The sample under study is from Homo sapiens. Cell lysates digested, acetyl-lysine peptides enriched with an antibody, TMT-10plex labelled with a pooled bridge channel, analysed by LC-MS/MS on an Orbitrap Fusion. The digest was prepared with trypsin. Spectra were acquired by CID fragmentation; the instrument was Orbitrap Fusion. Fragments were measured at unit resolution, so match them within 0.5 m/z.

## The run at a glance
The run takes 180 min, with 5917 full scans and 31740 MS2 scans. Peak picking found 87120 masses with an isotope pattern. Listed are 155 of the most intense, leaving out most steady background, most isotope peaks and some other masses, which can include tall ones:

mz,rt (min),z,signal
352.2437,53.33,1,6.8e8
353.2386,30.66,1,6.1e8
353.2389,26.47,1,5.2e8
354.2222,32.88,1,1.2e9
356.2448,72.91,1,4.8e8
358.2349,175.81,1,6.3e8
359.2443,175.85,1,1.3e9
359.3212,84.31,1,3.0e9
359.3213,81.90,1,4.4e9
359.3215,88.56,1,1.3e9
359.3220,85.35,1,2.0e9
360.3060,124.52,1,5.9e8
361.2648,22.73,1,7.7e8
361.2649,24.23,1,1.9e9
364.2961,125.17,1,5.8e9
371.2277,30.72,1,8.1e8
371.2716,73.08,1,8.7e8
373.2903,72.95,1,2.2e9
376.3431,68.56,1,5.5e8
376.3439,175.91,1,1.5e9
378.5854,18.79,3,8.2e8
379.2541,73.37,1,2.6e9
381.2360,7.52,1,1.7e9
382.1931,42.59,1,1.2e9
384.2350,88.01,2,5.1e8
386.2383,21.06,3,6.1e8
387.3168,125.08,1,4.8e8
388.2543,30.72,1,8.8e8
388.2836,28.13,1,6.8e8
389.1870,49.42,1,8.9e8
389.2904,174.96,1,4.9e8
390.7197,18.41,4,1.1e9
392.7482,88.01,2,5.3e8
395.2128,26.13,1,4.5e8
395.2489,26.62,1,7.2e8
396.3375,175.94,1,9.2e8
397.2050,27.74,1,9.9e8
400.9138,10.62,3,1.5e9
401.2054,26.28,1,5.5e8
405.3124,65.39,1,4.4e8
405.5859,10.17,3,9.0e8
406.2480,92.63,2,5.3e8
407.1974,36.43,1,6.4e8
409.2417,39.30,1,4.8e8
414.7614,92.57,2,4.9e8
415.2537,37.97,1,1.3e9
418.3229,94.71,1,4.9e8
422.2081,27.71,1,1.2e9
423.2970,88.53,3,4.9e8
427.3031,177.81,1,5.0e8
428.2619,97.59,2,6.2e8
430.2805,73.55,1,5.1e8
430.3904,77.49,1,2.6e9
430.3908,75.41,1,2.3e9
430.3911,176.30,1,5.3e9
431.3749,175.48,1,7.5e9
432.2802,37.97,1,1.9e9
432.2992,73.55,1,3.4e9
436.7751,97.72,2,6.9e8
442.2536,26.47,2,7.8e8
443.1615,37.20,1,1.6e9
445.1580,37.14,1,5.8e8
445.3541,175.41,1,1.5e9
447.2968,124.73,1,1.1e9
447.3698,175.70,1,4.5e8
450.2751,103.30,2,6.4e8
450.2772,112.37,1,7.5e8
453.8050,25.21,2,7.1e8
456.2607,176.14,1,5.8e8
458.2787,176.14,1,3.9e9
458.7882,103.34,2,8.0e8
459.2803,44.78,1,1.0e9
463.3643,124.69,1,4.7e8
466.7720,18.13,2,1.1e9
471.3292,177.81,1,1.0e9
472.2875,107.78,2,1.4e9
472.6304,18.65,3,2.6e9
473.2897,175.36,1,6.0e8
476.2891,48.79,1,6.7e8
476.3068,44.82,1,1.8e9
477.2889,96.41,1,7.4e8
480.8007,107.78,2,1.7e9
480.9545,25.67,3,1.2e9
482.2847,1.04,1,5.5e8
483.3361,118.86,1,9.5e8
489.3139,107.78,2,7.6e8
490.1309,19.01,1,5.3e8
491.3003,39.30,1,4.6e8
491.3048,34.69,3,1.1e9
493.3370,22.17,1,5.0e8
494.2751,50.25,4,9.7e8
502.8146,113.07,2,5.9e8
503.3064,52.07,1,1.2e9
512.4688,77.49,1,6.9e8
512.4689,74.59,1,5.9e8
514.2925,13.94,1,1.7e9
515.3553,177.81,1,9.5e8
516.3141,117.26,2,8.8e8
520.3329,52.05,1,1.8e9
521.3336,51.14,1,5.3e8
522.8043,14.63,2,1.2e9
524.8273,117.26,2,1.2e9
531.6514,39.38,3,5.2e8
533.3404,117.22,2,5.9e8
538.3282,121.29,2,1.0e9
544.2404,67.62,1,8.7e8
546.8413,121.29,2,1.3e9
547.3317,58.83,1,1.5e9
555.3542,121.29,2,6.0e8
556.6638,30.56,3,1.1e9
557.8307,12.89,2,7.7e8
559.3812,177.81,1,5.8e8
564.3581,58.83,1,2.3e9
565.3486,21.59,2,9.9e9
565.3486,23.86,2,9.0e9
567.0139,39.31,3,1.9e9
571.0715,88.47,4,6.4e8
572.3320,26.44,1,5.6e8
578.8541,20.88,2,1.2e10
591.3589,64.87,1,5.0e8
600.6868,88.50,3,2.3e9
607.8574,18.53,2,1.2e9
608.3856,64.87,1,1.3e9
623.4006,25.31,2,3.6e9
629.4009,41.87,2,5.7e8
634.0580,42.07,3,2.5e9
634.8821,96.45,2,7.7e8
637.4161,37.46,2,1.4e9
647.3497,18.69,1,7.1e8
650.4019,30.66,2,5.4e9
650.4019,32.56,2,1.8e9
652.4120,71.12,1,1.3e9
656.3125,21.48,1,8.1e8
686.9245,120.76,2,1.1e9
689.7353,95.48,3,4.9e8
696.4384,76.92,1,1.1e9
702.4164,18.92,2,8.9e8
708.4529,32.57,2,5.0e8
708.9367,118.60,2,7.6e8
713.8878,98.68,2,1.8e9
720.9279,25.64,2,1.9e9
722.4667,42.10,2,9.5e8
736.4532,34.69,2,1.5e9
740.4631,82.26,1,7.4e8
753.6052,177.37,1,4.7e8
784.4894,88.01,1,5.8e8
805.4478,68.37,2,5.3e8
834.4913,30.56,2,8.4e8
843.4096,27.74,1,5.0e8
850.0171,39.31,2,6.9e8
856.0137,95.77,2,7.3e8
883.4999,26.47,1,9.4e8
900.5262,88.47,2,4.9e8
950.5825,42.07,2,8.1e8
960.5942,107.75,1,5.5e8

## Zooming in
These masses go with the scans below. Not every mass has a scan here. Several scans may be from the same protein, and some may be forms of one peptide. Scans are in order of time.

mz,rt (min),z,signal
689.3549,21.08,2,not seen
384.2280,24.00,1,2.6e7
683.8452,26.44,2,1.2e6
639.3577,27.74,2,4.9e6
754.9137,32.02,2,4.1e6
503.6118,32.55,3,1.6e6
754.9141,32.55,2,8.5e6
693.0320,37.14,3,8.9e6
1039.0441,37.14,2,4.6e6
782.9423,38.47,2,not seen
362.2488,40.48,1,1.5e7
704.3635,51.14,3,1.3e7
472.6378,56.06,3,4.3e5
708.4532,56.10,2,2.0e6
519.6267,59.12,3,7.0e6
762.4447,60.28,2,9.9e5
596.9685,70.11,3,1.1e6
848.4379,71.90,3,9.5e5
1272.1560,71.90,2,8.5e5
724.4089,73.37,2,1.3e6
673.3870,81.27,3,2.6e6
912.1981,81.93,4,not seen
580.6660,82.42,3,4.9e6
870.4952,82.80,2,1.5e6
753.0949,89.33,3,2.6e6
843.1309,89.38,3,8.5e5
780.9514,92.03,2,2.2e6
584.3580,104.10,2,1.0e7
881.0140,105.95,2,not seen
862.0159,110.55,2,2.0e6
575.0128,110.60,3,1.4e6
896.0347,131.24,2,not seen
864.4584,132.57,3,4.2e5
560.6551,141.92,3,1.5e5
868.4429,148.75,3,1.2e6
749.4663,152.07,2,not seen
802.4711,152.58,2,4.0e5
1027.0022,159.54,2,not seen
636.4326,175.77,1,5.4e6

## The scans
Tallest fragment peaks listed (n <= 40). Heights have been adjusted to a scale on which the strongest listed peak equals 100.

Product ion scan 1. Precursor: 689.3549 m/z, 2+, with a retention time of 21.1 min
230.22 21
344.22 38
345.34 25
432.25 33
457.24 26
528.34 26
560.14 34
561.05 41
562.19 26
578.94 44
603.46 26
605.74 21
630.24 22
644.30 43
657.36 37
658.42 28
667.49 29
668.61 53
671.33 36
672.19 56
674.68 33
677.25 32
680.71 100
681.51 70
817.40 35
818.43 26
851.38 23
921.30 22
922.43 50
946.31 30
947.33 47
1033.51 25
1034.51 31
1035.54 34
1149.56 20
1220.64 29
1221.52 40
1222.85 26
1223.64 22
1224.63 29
Assignment: [+229.1629]-NLAC[+57.0215]EESK[+42.0106]R (confidence 99%)
Peaks accounted for: 344.22 [b1], 432.25 [y3], 457.24 [b2], 528.34 [b3], 671.33 [b4-NH3], 680.71 [precursor-H2O^2], 817.40 [b5], 921.30 [y7], 946.31 [b6], 1033.51 [b7], 1034.51 [y8]

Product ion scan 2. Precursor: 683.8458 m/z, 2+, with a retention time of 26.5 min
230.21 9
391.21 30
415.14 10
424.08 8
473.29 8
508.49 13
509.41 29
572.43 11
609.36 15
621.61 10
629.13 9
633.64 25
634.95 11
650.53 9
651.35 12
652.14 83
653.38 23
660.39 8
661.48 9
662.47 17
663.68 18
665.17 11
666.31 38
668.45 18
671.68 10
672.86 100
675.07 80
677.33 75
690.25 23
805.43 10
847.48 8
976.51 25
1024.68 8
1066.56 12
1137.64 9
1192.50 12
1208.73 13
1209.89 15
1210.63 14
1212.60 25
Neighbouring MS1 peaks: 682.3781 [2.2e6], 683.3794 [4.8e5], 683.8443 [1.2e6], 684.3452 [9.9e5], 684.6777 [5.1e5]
Assignment: [+229.1629]-ANFDK[+42.0106]ESER (confidence 99%)
Peaks accounted for: 391.21 [y3], 415.14 [b2], 660.39 [b4-NH3], 675.07 [precursor-H2O^2], 677.33 [b4], 690.25 [y5], 805.43 [y6], 847.48 [b5], 976.51 [b6], 1066.56 [y8], 1192.50 [b8]

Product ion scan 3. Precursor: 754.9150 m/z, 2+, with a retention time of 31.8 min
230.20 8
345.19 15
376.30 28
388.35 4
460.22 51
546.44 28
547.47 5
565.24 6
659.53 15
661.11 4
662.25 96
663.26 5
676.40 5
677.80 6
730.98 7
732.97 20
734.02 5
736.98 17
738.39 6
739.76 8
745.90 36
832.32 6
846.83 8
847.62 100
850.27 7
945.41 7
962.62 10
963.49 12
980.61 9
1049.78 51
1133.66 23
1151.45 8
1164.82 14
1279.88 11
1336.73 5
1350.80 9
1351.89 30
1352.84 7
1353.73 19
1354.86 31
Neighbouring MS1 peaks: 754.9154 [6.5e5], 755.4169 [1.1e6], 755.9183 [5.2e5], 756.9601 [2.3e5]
Assignment: [+229.1629]-DDSDSTLK[+42.0106]K[+229.1629] (confidence 99%)
Peaks accounted for: 345.19 [b1], 376.30 [y1], 460.22 [b2], 546.44 [y2], 547.47 [y2 M+1], 659.53 [y3], 662.25 [b4], 663.26 [b4 M+1], 745.90 [precursor-H2O^2], 832.32 [b6-H2O], 847.62 [y5], 850.27 [b6], 945.41 [b7-H2O], 962.62 [y6], 963.49 [b7], 1049.78 [y7], 1133.66 [b8], 1164.82 [y8]

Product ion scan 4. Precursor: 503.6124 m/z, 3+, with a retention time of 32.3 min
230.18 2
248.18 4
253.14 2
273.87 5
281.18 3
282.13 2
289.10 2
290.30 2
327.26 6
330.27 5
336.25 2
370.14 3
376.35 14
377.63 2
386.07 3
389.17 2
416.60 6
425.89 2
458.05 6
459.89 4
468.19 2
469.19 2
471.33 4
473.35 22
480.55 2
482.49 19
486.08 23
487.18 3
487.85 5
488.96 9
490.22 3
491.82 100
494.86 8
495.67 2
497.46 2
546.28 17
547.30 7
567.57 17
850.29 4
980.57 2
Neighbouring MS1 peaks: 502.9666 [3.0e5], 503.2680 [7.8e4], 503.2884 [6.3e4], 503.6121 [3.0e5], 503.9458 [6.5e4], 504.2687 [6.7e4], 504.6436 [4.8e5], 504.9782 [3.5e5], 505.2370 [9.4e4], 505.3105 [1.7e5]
The same neutral mass as scan 3, in a different charge state. The peaks in common include scan 3's b6, y1 and y2.
Assignment: [+229.1629]-DDSDSTLK[+42.0106]K[+229.1629] (confidence 99%)
Peaks accounted for: 330.27 [y3^2], 376.35 [y1], 473.35 [b7-H2O^2 or y6-NH3^2], 482.49 [b7^2], 546.28 [y2], 567.57 [b8^2], 850.29 [b6]

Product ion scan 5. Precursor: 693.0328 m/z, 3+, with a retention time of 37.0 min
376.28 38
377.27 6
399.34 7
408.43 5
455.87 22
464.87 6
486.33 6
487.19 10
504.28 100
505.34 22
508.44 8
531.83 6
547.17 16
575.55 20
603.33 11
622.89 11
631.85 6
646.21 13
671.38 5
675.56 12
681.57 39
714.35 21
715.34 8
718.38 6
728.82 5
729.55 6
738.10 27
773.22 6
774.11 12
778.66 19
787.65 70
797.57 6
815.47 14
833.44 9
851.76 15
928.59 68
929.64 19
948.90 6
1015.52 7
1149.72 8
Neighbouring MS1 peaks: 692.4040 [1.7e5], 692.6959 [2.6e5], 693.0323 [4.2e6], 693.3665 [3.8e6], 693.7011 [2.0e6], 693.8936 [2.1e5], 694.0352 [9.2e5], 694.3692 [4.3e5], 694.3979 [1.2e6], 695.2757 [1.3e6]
Assignment: [+229.1629]-EQGK[+42.0106]TISNDDDVQK[+229.1629] (confidence 99%)
Peaks accounted for: 376.28 [y1], 377.27 [y1 M+1], 464.87 [b6^2], 486.33 [y2-H2O], 487.19 [b2], 504.28 [y2], 505.34 [y2 M+1], 508.44 [b7^2], 531.83 [y7^2], 575.55 [y8^2], 603.33 [y3], 622.89 [b9^2 or y9-H2O^2], 631.85 [y9^2], 671.38 [b10-H2O^2], 714.35 [b4], 715.34 [b4 M+1], 718.38 [y4], 728.82 [b11-H2O^2], 738.10 [b11^2], 787.65 [b12^2], 797.57 [b5-H2O], 815.47 [b5], 833.44 [y5], 851.76 [b13^2 or y13-NH3^2], 928.59 [b6], 929.64 [b6 M+1], 1015.52 [b7], 1149.72 [y8]

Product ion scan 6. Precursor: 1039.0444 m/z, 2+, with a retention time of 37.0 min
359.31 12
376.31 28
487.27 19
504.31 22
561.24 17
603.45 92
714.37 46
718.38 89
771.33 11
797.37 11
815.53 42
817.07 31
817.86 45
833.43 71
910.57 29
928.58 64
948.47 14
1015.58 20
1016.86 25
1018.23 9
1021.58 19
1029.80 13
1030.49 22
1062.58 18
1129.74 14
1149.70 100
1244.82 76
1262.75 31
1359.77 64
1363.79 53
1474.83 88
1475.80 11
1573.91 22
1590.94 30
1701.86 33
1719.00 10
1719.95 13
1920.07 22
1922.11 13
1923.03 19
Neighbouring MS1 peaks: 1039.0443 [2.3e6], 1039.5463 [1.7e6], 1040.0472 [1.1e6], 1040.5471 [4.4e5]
The same neutral mass as scan 5, at another charge and at about the same time. Shared peaks include scan 5's b6, b7, y1, y2, y3, y4, y5 and y8.
Assignment: [+229.1629]-EQGK[+42.0106]TISNDDDVQK[+229.1629] (confidence 99%)
Peaks accounted for: 359.31 [b1], 376.31 [y1], 487.27 [b2], 504.31 [y2], 603.45 [y3], 714.37 [b4], 718.38 [y4], 797.37 [b5-H2O], 815.53 [b5], 833.43 [y5], 910.57 [b6-H2O], 928.58 [b6], 948.47 [y6], 1015.58 [b7], 1062.58 [y7], 1129.74 [b8], 1149.70 [y8], 1244.82 [b9], 1262.75 [y9], 1359.77 [b10], 1363.79 [y10], 1474.83 [b11], 1475.80 [b11 M+1], 1573.91 [b12], 1590.94 [y12], 1701.86 [b13], 1719.00 [y13], 1719.95 [y13 M+1]

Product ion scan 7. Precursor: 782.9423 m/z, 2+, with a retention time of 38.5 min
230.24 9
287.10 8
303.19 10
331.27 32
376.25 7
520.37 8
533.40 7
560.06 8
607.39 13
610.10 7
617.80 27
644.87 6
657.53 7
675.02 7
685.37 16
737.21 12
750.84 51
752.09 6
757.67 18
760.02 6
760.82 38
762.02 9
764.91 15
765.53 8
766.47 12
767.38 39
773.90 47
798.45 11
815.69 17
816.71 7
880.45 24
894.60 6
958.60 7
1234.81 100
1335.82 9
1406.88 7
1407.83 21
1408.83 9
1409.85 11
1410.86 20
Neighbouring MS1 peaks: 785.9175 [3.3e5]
Assignment: [+229.1629]-TPSK[+42.0106]LC[+57.0215]SGSK[+229.1629] (confidence 99%)
Peaks accounted for: 303.19 [a1], 331.27 [b1], 376.25 [y1], 520.37 [y3], 607.39 [y4], 617.80 [y9^2], 657.53 [a4], 685.37 [b4], 767.38 [y5], 773.90 [precursor-H2O^2], 798.45 [b5], 880.45 [y6], 958.60 [b6], 1234.81 [y9]

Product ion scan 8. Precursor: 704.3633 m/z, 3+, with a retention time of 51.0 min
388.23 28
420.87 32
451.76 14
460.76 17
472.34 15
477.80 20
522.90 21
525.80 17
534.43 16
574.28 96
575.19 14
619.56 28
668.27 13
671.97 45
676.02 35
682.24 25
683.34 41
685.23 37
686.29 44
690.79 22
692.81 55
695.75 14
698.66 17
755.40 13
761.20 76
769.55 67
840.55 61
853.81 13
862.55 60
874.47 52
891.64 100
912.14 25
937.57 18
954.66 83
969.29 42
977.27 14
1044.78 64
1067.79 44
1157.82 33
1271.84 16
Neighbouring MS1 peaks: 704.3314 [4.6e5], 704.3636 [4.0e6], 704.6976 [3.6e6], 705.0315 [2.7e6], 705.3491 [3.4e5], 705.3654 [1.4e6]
Assignment: [+229.1629]-IEC[+57.0215]EIK[+42.0106]INHEGEVNR (confidence 99%)
Peaks accounted for: 388.23 [y3], 420.87 [y7^2], 472.34 [b2], 477.80 [y8^2], 522.90 [b6^2], 534.43 [y9^2], 574.28 [y5], 575.19 [y5 M+1], 619.56 [y10^2], 676.02 [y11^2], 698.66 [precursor-H2O^3], 769.55 [b10^2], 840.55 [y7], 853.81 [b12-H2O^2], 862.55 [b12^2], 874.47 [b5], 912.14 [b13^2], 937.57 [y8-NH3], 954.66 [y8], 969.29 [b14^2], 1044.78 [b6], 1067.79 [y9], 1157.82 [b7], 1271.84 [b8]

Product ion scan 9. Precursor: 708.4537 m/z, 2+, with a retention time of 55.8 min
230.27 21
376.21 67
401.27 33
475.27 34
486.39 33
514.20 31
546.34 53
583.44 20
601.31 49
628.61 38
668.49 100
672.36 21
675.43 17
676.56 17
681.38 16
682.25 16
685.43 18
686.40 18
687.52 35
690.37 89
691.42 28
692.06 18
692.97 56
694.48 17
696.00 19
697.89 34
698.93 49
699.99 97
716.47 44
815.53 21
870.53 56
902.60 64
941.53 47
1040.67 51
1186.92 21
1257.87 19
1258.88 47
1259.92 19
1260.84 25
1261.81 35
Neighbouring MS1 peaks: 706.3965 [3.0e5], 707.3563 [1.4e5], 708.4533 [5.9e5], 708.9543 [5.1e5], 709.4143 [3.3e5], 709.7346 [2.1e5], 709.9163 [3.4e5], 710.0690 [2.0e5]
Assignment: [+229.1629]-GNISVK[+42.0106]AVK[+229.1629] (confidence 99%)
Peaks accounted for: 376.21 [y1], 401.27 [b2], 475.27 [y2], 486.39 [a3], 514.20 [b3], 546.34 [y3], 583.44 [b4-H2O], 601.31 [b4], 672.36 [a5], 716.47 [y4], 815.53 [y5], 870.53 [b6], 902.60 [y6], 941.53 [b7], 1040.67 [b8]

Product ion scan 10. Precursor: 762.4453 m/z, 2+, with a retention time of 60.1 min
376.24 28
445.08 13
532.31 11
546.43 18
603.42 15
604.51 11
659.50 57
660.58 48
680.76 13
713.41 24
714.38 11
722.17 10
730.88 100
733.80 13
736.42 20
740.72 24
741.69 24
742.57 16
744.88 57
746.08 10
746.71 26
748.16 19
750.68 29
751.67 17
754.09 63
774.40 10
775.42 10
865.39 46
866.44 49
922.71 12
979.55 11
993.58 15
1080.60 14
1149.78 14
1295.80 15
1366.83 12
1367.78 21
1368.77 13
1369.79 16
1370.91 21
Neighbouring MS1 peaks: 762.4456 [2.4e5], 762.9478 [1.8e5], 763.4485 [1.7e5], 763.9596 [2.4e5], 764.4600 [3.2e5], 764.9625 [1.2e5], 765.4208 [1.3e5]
Assignment: [+229.1629]-SQSAFDLK[+42.0106]K[+229.1629] (confidence 99%)
Peaks accounted for: 376.24 [y1], 445.08 [b2], 532.31 [b3], 546.43 [y2], 603.42 [b4], 659.50 [y3], 750.68 [b5], 751.67 [b5 M+1], 774.40 [y4], 865.39 [b6]

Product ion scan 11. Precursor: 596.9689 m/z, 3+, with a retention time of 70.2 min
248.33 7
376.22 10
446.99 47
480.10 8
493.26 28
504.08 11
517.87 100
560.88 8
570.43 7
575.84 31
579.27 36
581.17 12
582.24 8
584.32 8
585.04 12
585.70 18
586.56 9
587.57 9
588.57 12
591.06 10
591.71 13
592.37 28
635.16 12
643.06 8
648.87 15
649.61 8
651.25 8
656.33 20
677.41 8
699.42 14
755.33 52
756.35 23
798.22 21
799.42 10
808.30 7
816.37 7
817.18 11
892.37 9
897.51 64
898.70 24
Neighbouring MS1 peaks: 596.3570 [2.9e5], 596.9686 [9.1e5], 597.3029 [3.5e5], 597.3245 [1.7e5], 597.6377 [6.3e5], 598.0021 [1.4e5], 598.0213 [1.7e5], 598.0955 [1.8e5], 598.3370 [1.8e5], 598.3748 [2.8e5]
Assignment: [+229.1629]-EEFYVHYVGFNR (confidence 99%)
Peaks accounted for: 446.99 [y7^2], 493.26 [y4], 517.87 [b6^2], 591.06 [precursor-H2O^3], 592.37 [y5], 635.16 [b3], 648.87 [b8^2], 651.25 [y10^2], 677.41 [b9^2], 755.33 [y6], 756.35 [y6 M+1], 798.22 [b4], 808.30 [b11^2], 892.37 [y7], 897.51 [b5], 898.70 [b5 M+1]

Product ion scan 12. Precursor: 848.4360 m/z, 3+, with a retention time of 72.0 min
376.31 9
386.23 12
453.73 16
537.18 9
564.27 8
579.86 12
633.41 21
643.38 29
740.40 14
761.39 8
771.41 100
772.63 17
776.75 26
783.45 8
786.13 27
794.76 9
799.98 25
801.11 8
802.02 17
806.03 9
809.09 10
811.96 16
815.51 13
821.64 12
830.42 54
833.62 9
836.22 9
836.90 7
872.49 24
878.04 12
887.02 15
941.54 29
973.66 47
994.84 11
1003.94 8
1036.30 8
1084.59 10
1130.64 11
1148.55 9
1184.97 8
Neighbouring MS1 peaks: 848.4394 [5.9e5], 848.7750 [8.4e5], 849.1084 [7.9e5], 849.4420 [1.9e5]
Assignment: [+229.1629]-NVTVTQTPSSGDWGLPNSK[+42.0106]AGR (confidence 90%)
Peaks accounted for: 386.23 [y7^2], 564.27 [y10^2], 643.38 [b4], 771.41 [y7], 786.13 [y15^2], 802.02 [b13^2], 821.64 [b14-H2O^2], 830.42 [b14^2], 836.90 [y16^2], 872.49 [b6], 878.04 [b15-H2O^2], 887.02 [b15^2], 941.54 [y9], 973.66 [b7], 1036.30 [b18^2], 1184.97 [b21^2]

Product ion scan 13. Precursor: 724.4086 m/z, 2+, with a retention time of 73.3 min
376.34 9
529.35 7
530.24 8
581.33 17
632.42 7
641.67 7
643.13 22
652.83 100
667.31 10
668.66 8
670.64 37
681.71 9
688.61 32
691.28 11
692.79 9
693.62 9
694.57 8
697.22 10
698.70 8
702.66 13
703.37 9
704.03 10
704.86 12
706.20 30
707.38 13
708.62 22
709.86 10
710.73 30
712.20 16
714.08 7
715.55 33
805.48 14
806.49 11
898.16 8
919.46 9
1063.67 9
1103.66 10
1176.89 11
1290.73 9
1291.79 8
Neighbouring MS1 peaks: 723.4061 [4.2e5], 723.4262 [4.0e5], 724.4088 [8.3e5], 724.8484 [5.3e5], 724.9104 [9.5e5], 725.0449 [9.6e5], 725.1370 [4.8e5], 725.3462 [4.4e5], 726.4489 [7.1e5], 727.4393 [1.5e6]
Assignment: [+229.1629]-DANLYISGLPR (confidence 99%)
Peaks accounted for: 529.35 [y5], 530.24 [b3], 715.55 [precursor-H2O^2], 805.48 [y7], 919.46 [b6], 1063.67 [b8], 1103.66 [y10], 1176.89 [b9]

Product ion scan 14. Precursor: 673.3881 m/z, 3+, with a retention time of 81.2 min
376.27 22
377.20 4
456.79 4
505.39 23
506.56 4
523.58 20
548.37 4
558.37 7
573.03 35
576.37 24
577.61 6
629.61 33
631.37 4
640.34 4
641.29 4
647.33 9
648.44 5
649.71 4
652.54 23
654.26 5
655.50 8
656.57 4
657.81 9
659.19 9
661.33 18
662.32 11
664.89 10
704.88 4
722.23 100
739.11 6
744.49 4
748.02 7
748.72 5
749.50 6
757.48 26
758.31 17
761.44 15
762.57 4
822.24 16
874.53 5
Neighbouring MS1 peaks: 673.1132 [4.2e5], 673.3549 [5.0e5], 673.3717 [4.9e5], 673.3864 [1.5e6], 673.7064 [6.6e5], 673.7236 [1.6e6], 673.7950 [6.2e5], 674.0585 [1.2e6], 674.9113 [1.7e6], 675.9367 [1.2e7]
Assignment: [+229.1629]-SATK[+42.0106]VTADVINAAEK[+229.1629] (confidence 99%)
Peaks accounted for: 376.27 [y1], 377.20 [y1 M+1], 505.39 [y2], 506.56 [y2 M+1], 523.58 [b8^2], 558.37 [y3-H2O], 573.03 [b9^2], 576.37 [y3], 629.61 [b10^2], 647.33 [y4], 648.44 [y4 M+1], 722.23 [b12^2], 757.48 [b13^2], 761.44 [y5], 762.57 [y5 M+1], 822.24 [b14^2], 874.53 [y6]

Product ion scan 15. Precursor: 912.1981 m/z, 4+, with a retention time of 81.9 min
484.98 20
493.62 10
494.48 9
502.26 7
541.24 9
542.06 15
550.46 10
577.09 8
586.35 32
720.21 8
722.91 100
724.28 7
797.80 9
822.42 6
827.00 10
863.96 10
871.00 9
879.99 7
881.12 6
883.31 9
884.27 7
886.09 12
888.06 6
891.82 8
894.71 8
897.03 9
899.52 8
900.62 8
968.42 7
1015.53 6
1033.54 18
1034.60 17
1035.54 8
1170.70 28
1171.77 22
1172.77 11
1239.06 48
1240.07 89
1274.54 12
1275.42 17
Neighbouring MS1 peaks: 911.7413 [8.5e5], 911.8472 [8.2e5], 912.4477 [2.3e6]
Assignment: [+229.1629]-GGGTPDANSLAPPGK[+42.0106]AGGGSGPQPPPGLVYPC[+57.0215]GAC[+57.0215]R (confidence 60%)
Peaks accounted for: 502.26 [b4], 550.46 [b10^2], 720.21 [y6], 879.99 [b18-H2O^2], 883.31 [y7], 884.27 [y7 M+1], 899.52 [b8], 968.42 [b9-H2O], 1170.70 [b11], 1171.77 [b11 M+1], 1239.06 [y25^2], 1274.54 [y26^2]

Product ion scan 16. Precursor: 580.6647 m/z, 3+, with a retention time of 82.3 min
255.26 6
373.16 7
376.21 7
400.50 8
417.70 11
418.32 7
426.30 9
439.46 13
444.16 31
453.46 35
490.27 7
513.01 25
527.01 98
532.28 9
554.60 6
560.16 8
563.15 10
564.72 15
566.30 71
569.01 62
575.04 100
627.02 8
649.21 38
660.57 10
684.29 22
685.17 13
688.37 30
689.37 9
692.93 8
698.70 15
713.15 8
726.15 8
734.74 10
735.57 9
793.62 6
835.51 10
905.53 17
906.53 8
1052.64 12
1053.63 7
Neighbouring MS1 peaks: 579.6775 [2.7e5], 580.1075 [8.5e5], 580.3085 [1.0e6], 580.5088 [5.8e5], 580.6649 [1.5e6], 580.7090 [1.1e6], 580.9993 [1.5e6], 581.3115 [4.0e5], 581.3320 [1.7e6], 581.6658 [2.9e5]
Assignment: [+229.1629]-RVVYSAFLMATPR (confidence 99%)
Peaks accounted for: 255.26 [y2-NH3], 373.16 [y3], 417.70 [b5^2], 418.32 [y7^2], 426.30 [y4-H2O], 444.16 [y4], 453.46 [b6^2], 527.01 [b7^2], 566.30 [b3-H2O], 649.21 [b9^2], 684.29 [b10^2], 688.37 [y6], 689.37 [y6 M+1], 734.74 [b11^2], 835.51 [y7], 905.53 [b6], 1052.64 [b7], 1053.63 [b7 M+1]

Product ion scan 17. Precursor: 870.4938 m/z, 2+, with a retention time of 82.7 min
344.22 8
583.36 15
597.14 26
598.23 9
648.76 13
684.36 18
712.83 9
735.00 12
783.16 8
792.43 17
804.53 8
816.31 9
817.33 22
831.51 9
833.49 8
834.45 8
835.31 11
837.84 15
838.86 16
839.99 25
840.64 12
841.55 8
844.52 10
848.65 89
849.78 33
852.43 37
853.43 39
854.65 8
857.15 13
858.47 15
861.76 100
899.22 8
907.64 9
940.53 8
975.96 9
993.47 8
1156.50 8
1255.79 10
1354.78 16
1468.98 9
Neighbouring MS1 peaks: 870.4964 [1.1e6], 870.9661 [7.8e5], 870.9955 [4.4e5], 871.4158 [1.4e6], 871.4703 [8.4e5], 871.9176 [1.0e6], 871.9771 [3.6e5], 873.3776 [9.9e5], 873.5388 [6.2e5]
Assignment: [+229.1629]-RVVYSAFLMATPR (confidence 99%)
Peaks accounted for: 583.36 [b8^2], 735.00 [b11^2], 817.33 [b5-NH3 or y7-H2O], 834.45 [b5], 835.31 [y7], 861.76 [precursor-H2O^2], 993.47 [y9], 1156.50 [y10], 1255.79 [y11], 1354.78 [y12], 1468.98 [b11]

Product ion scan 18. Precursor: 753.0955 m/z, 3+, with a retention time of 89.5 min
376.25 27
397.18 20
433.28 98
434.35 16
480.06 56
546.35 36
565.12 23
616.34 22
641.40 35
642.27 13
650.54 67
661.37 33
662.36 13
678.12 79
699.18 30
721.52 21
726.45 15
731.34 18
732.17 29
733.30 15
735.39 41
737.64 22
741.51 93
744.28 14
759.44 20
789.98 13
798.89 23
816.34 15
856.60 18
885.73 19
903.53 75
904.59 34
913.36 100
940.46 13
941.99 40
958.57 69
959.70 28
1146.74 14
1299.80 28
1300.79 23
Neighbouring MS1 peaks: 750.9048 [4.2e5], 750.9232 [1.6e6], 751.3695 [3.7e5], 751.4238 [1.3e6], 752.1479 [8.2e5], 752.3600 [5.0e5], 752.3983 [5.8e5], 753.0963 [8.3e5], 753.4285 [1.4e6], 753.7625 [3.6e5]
Assignment: [+229.1629]-LESTVGSPEK[+42.0106]PLSDLGK[+229.1629] (confidence 99%)
Peaks accounted for: 376.25 [y1], 433.28 [y2], 434.35 [y2 M+1], 480.06 [y7^2], 546.35 [y3], 565.12 [y8^2 or b9^2], 641.40 [b10-H2O^2], 650.54 [b10^2], 661.37 [y4], 662.36 [y4 M+1], 678.12 [y10^2], 699.18 [b11^2], 721.52 [y11^2], 731.34 [y5-NH3 or a5], 759.44 [b5], 789.98 [b13-H2O^2], 798.89 [b13^2], 816.34 [b6], 856.60 [b14^2], 903.53 [b7], 904.59 [b7 M+1], 913.36 [b15^2], 940.46 [y7-H2O], 941.99 [b16^2], 958.57 [y7], 959.70 [y7 M+1], 1299.80 [b10], 1300.79 [b10 M+1]

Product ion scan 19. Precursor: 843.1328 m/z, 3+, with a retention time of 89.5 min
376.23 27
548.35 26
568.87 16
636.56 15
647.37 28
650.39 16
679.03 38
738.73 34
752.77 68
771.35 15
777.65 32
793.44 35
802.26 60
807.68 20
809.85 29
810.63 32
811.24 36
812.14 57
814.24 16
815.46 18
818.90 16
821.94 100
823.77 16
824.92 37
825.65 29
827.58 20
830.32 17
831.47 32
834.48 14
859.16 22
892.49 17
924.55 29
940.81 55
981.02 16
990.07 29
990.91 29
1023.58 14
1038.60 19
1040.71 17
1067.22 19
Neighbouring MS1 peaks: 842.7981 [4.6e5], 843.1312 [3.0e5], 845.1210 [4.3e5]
Assignment: [+229.1629]-DK[+42.0106]VAGHSLGYGFVNYVTAK[+229.1629] via the M+1 peak (confidence 99%)
Peaks accounted for: 376.23 [y1], 548.35 [y3], 568.87 [b9^2], 647.37 [y4], 650.39 [b10^2], 679.03 [b11^2], 752.77 [b12^2], 802.26 [b13^2], 810.63 [y5], 815.46 [y13-H2O^2], 824.92 [y13^2], 859.16 [b14^2], 924.55 [y6], 940.81 [b15^2], 981.02 [b16-H2O^2], 990.07 [b16^2], 1023.58 [y7], 1040.71 [b17^2], 1067.22 [b18-H2O^2]

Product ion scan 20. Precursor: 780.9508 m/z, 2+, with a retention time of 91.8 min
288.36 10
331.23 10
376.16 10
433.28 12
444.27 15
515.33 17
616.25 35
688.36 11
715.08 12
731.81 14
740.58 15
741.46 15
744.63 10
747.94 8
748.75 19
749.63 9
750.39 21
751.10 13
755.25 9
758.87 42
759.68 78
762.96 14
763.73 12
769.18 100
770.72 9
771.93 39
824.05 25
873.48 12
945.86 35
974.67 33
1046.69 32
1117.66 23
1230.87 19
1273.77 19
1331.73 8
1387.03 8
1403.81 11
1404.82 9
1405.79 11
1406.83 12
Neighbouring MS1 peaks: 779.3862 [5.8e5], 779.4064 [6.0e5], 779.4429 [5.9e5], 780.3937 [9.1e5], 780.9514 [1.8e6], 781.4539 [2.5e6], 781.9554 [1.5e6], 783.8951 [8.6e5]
Assignment: [+229.1629]-TLATWATK[+42.0106]ELR (confidence 99%)
Peaks accounted for: 288.36 [y2], 331.23 [b1], 444.27 [b2], 515.33 [b3], 616.25 [y10^2 or b4], 688.36 [y5], 759.68 [y6], 771.93 [precursor-H2O^2], 873.48 [b6], 945.86 [y7], 974.67 [b7], 1046.69 [y8], 1117.66 [y9], 1230.87 [y10], 1273.77 [b9], 1387.03 [b10]

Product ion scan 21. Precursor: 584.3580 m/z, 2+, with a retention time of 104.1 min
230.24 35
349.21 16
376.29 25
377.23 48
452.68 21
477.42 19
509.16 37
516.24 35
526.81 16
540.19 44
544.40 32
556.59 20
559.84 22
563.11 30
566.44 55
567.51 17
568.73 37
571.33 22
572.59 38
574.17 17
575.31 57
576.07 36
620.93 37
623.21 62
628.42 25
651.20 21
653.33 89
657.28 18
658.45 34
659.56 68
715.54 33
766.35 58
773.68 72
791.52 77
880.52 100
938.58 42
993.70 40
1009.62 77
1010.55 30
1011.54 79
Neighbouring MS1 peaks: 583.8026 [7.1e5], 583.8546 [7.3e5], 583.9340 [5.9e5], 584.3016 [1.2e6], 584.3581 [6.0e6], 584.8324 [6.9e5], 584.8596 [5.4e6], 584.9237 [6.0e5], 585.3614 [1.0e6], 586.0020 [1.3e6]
Assignment: [+229.1629]-FYLLNIR (confidence 99%)
Peaks accounted for: 349.21 [a1], 377.23 [b1], 540.19 [b2], 575.31 [precursor-H2O^2], 628.42 [y5], 653.33 [b3], 766.35 [b4], 791.52 [y6], 880.52 [b5], 993.70 [b6]

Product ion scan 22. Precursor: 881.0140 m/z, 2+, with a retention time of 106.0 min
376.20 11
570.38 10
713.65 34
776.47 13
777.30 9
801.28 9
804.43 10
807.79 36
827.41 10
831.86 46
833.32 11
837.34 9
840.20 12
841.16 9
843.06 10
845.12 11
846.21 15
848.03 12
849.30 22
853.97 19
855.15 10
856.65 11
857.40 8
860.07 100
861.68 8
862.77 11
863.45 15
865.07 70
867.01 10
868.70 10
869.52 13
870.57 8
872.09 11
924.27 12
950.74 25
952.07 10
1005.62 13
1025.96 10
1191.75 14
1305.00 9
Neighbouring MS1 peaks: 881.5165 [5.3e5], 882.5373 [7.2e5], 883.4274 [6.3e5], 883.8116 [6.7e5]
Assignment: [+229.1629]-NLLSVAYK[+42.0106]NVVGGR (confidence 90%)
Peaks accounted for: 570.38 [b3], 827.41 [b6], 872.09 [precursor-H2O^2], 1005.62 [y9], 1191.75 [y11]

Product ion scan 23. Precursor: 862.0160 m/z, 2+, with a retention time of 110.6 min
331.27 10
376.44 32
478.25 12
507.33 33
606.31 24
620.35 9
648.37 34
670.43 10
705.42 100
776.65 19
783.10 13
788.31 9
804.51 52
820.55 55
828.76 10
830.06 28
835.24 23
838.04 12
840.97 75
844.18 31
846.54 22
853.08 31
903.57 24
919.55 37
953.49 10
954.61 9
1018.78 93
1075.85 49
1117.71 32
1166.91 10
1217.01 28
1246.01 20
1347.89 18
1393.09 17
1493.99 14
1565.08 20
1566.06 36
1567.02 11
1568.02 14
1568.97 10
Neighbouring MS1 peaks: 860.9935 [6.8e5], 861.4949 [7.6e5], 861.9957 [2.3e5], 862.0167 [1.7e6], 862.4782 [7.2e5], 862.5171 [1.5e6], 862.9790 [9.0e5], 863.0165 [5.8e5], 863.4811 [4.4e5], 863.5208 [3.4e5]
Assignment: [+229.1629]-TFK[+42.0106]GVVDVVMK[+229.1629] (confidence 99%)
Peaks accounted for: 331.27 [b1], 376.44 [y1], 478.25 [b2], 507.33 [y2], 606.31 [y3], 620.35 [a3], 648.37 [b3], 705.42 [y4 or b4], 776.65 [a5], 804.51 [b5], 820.55 [y5], 853.08 [precursor-H2O^2], 903.57 [b6], 919.55 [y6], 1018.78 [y7], 1075.85 [y8], 1117.71 [b8], 1217.01 [b9], 1246.01 [y9], 1347.89 [b10], 1393.09 [y10]

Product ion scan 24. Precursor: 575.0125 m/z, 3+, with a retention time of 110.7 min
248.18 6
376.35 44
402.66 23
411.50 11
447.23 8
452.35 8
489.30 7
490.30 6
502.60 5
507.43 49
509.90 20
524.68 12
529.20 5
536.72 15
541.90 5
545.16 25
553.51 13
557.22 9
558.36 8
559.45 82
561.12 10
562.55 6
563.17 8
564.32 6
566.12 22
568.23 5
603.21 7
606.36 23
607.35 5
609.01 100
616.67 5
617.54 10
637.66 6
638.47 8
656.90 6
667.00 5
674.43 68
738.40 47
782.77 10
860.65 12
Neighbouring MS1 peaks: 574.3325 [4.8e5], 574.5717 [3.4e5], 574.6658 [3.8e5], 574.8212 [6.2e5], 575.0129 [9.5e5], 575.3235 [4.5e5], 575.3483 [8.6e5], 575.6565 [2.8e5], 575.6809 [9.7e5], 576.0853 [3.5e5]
Same neutral mass as scan 23, at another charge and at about the same time. Recurring here: scan 23's y1, y2 and y3.
Assignment: [+229.1629]-TFK[+42.0106]GVVDVVMK[+229.1629] (confidence 99%)
Peaks accounted for: 376.35 [y1], 452.35 [b6^2], 489.30 [y2-H2O], 507.43 [y2], 509.90 [y7^2 or b7^2], 559.45 [b8^2], 606.36 [y3], 607.35 [y3 M+1], 609.01 [b9^2], 674.43 [b10^2]

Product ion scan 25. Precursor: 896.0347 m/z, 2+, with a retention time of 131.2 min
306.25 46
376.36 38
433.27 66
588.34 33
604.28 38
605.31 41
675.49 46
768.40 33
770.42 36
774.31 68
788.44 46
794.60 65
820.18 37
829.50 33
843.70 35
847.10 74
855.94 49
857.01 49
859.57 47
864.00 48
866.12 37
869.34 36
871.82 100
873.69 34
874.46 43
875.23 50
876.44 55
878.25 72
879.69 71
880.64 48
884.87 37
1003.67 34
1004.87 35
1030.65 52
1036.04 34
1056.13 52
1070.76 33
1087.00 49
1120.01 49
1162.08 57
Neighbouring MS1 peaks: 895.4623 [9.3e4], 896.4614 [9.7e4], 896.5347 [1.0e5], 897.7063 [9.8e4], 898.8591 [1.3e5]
Assignment: [+229.1629]-VC[+57.0215]VSLLGTWIGK[+229.1629] (confidence 75%); or [+229.1629]-GMK[+229.1629]VELSTVNVR (confidence 10%)
Different peptides fit this precursor.
Peaks accounted for (best match): 376.36 [y1], 433.27 [y2], 588.34 [b3], 675.49 [b4], 770.42 [b5-H2O], 788.44 [b5], 1003.67 [y7]

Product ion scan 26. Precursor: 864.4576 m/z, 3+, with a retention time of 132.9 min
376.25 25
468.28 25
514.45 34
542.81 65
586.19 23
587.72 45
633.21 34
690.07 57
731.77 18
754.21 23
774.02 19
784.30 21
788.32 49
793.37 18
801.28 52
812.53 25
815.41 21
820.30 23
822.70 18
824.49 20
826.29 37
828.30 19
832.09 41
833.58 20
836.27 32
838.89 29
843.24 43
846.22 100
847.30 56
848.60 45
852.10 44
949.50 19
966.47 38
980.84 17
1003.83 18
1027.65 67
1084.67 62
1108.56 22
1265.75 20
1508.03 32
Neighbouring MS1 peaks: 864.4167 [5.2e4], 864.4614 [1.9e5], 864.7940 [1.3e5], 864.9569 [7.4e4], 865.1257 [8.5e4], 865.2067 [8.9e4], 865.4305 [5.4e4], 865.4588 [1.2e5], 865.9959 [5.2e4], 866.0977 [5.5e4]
Assignment: [+229.1629]-DAAVMAFGC[+57.0215]ILEGPEPSQLK[+229.1629] (confidence 90%)
Peaks accounted for: 376.25 [y1], 468.28 [b7^2], 514.45 [y7^2], 542.81 [y8^2], 586.19 [b4], 633.21 [b10^2], 690.07 [b11^2], 754.21 [b12^2], 774.02 [b13-H2O^2], 788.32 [b6], 801.28 [y5], 820.30 [y13-H2O^2 or y13-NH3^2], 822.70 [b14-H2O^2], 1003.83 [y16^2], 1027.65 [y7], 1084.67 [y8], 1108.56 [b19^2], 1265.75 [b10]

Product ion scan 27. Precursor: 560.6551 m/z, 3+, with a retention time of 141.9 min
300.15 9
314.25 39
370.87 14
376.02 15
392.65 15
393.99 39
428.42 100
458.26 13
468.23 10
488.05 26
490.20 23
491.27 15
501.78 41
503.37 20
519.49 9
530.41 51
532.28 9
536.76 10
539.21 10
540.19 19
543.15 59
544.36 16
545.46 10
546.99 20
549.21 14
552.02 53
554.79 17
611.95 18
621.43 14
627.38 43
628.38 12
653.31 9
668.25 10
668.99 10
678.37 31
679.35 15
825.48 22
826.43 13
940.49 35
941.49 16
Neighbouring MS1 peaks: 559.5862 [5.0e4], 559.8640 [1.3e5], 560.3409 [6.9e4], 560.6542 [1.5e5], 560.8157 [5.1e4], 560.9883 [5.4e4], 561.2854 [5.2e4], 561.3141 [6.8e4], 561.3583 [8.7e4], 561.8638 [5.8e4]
Assignment: [+229.1629]-LFHIDFGYILGR (confidence 99%)
Peaks accounted for: 314.25 [b3^2], 370.87 [b4^2], 428.42 [b5^2], 458.26 [y4], 490.20 [b2], 501.78 [b6^2], 530.41 [b7^2], 554.79 [precursor-H2O^3], 611.95 [b8^2], 621.43 [y5], 627.38 [b3], 628.38 [b3 M+1], 668.25 [b9^2], 678.37 [y6], 679.35 [y6 M+1], 825.48 [y7], 826.43 [y7 M+1], 940.49 [y8], 941.49 [y8 M+1]

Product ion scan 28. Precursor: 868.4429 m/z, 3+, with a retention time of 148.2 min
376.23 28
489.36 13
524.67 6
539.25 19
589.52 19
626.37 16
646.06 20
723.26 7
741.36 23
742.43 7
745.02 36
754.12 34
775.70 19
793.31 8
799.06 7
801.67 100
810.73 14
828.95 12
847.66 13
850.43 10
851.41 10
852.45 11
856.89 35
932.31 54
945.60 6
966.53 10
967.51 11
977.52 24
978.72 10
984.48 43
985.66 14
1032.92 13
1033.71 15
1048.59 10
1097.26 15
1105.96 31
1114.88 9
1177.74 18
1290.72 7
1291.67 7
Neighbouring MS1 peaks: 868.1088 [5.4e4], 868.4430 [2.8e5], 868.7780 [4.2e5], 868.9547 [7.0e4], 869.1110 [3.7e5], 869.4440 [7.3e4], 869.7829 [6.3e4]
Assignment: [+229.1629]-TAFDEAIAELDTLNEDSYK[+229.1629] (confidence 99%)
Peaks accounted for: 376.23 [y1], 489.36 [b7^2], 524.67 [b8^2], 539.25 [y2], 589.52 [b9^2], 626.37 [y3], 646.06 [b10^2], 723.26 [y4-H2O], 741.36 [y4], 742.43 [y4 M+1], 745.02 [b12-H2O^2], 754.12 [b12^2], 793.31 [b5], 801.67 [b13-H2O^2], 810.73 [b13^2], 852.45 [y5-H2O], 932.31 [b15^2], 966.53 [y6-H2O], 967.51 [y6-NH3], 977.52 [b7], 978.72 [b7 M+1], 984.48 [y6], 985.66 [y6 M+1], 1032.92 [b17^2], 1048.59 [b8], 1105.96 [b18-H2O^2], 1114.88 [b18^2], 1290.72 [b10], 1291.67 [b10 M+1]

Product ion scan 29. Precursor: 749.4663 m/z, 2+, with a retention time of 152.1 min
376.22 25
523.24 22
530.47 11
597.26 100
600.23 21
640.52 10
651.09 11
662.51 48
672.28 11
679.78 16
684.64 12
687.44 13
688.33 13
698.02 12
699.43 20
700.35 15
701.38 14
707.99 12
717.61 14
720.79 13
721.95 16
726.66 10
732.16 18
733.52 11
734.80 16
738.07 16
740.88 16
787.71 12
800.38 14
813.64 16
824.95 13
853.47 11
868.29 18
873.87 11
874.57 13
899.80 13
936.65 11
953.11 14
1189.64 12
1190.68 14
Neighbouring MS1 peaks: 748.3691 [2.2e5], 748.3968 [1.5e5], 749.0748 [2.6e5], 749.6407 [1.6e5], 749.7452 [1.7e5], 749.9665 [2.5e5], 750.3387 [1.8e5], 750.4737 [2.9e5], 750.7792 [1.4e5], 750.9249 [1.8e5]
Assignment: [+229.1629]-WLAVLYFK[+229.1629] (confidence 90%)
Peaks accounted for: 376.22 [y1], 523.24 [y2], 600.23 [b3], 699.43 [b4]

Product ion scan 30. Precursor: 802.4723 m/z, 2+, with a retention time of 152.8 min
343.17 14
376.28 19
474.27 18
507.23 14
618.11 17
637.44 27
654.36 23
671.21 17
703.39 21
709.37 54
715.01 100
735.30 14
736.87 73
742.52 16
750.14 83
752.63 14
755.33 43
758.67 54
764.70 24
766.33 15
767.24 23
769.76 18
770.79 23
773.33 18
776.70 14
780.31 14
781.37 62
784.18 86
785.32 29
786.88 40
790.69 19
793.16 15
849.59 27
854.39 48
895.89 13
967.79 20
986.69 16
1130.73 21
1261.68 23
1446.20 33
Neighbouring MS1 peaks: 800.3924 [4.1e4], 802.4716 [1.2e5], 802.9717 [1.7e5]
Assignment: [+229.1629]-LMYIVTFMK[+229.1629] (confidence 99%)
Peaks accounted for: 343.17 [b1], 376.28 [y1], 474.27 [b2], 507.23 [y2], 637.44 [b3], 654.36 [y3], 755.33 [y4], 849.59 [b5], 854.39 [y5], 967.79 [y6], 1130.73 [y7], 1261.68 [y8]

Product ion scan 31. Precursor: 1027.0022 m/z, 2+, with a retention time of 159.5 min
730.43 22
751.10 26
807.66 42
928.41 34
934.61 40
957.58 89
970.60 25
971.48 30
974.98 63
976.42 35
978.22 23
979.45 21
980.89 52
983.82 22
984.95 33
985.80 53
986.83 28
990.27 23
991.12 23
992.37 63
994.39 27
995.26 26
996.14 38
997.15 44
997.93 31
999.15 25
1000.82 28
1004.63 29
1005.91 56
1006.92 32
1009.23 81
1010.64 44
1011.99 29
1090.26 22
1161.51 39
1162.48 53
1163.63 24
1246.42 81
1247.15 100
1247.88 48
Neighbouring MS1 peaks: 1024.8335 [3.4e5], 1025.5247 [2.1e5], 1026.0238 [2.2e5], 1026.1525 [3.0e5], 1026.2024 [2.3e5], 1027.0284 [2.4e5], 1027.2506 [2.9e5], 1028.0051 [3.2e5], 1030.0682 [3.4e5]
Assignment: no confident match

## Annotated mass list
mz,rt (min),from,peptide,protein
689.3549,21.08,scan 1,[+229.1629]-NLAC[+57.0215]EESK[+42.0106]R,SMC2
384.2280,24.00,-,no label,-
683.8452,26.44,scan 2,[+229.1629]-ANFDK[+42.0106]ESER,KPNB1
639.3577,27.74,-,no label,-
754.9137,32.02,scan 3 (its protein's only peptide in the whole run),[+229.1629]-DDSDSTLK[+42.0106]K[+229.1629],SYMPK (rests on one peptide)
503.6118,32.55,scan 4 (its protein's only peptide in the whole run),[+229.1629]-DDSDSTLK[+42.0106]K[+229.1629],SYMPK (rests on one peptide)
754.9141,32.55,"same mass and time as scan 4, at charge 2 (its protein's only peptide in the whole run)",[+229.1629]-DDSDSTLK[+42.0106]K[+229.1629],SYMPK (rests on one peptide)
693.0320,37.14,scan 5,[+229.1629]-EQGK[+42.0106]TISNDDDVQK[+229.1629],NCOA3
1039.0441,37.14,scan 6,[+229.1629]-EQGK[+42.0106]TISNDDDVQK[+229.1629],NCOA3
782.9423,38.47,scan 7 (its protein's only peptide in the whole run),[+229.1629]-TPSK[+42.0106]LC[+57.0215]SGSK[+229.1629],RBM27 (rests on one peptide)
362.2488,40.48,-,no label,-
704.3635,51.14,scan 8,[+229.1629]-IEC[+57.0215]EIK[+42.0106]INHEGEVNR,RBBP7
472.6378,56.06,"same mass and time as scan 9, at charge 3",[+229.1629]-GNISVK[+42.0106]AVK[+229.1629],CDK13
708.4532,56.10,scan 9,[+229.1629]-GNISVK[+42.0106]AVK[+229.1629],CDK13
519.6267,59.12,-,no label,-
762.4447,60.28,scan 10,[+229.1629]-SQSAFDLK[+42.0106]K[+229.1629],SMC2
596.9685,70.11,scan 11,[+229.1629]-EEFYVHYVGFNR,KAT8
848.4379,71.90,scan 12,[+229.1629]-NVTVTQTPSSGDWGLPNSK[+42.0106]AGR,NCOA3
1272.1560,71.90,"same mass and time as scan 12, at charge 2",[+229.1629]-NVTVTQTPSSGDWGLPNSK[+42.0106]AGR,NCOA3
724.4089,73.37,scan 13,[+229.1629]-DANLYISGLPR,ELAVL1
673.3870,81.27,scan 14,[+229.1629]-SATK[+42.0106]VTADVINAAEK[+229.1629],PHGDH
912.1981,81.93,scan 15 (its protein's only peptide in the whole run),[+229.1629]-GGGTPDANSLAPPGK[+42.0106]AGGGSGPQPPPGLVYPC[+57.0215]GAC[+57.0215]R (uncertain),"PYGO2, if the peptide is right (rests on one peptide)"
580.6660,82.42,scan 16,[+229.1629]-RVVYSAFLMATPR,EFTUD2
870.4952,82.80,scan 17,[+229.1629]-RVVYSAFLMATPR,EFTUD2
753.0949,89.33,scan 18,[+229.1629]-LESTVGSPEK[+42.0106]PLSDLGK[+229.1629],KAT8
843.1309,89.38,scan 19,[+229.1629]-DK[+42.0106]VAGHSLGYGFVNYVTAK[+229.1629] via the M+1 peak,ELAVL1
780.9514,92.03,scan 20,[+229.1629]-TLATWATK[+42.0106]ELR,KPNB1
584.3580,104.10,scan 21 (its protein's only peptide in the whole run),[+229.1629]-FYLLNIR,WLS (rests on one peptide)
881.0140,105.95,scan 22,[+229.1629]-NLLSVAYK[+42.0106]NVVGGR,YWHAQ
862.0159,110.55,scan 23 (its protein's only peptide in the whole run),[+229.1629]-TFK[+42.0106]GVVDVVMK[+229.1629],GFM2 (rests on one peptide)
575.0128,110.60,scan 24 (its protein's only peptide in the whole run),[+229.1629]-TFK[+42.0106]GVVDVVMK[+229.1629],GFM2 (rests on one peptide)
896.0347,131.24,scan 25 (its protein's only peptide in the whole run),[+229.1629]-VC[+57.0215]VSLLGTWIGK[+229.1629] (uncertain),"UBE2O, if the peptide is right (rests on one peptide)"
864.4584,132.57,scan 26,[+229.1629]-DAAVMAFGC[+57.0215]ILEGPEPSQLK[+229.1629],KPNB1
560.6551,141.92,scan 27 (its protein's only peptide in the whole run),[+229.1629]-LFHIDFGYILGR,PIK3C3 (rests on one peptide)
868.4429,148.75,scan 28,[+229.1629]-TAFDEAIAELDTLNEDSYK[+229.1629],YWHAQ
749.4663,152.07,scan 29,[+229.1629]-WLAVLYFK[+229.1629],IPO11
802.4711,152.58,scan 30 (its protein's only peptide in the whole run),[+229.1629]-LMYIVTFMK[+229.1629],RDH10 (rests on one peptide)
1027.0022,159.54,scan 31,no label,-
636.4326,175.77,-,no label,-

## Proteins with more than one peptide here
- Scans 1 and 10: 2 peptides of Structural maintenance of chromosomes protein 2 (SMC2, O95347). These scans cover residues 313-321 and 323-331 of its 1197 residues.
- Scans 2, 20 and 26: 3 peptides of Importin subunit beta-1 (KPNB1, Q14974). These scans cover residues 207-215, 384-403 and 860-870 of its 876 residues.
- Scans 5, 6 and 12: 2 peptides of Nuclear receptor coactivator 3 (NCOA3, Q9Y6Q9). These scans cover residues 84-97 and 908-929 of its 1424 residues.
- Scans 11 and 18: 2 peptides of Histone acetyltransferase KAT8 (KAT8, Q9H7Z6). These scans cover residues 87-98 and 342-358 of its 458 residues.
- Scans 13 and 19: 2 peptides of ELAV-like protein 1 (ELAVL1, Q15717). These scans cover residues 54-72 and 105-115 of its 326 residues.
- Scans 22 and 28: 2 peptides of 14-3-3 protein theta (YWHAQ, P27348). These scans cover residues 42-55 and 194-212 of its 245 residues.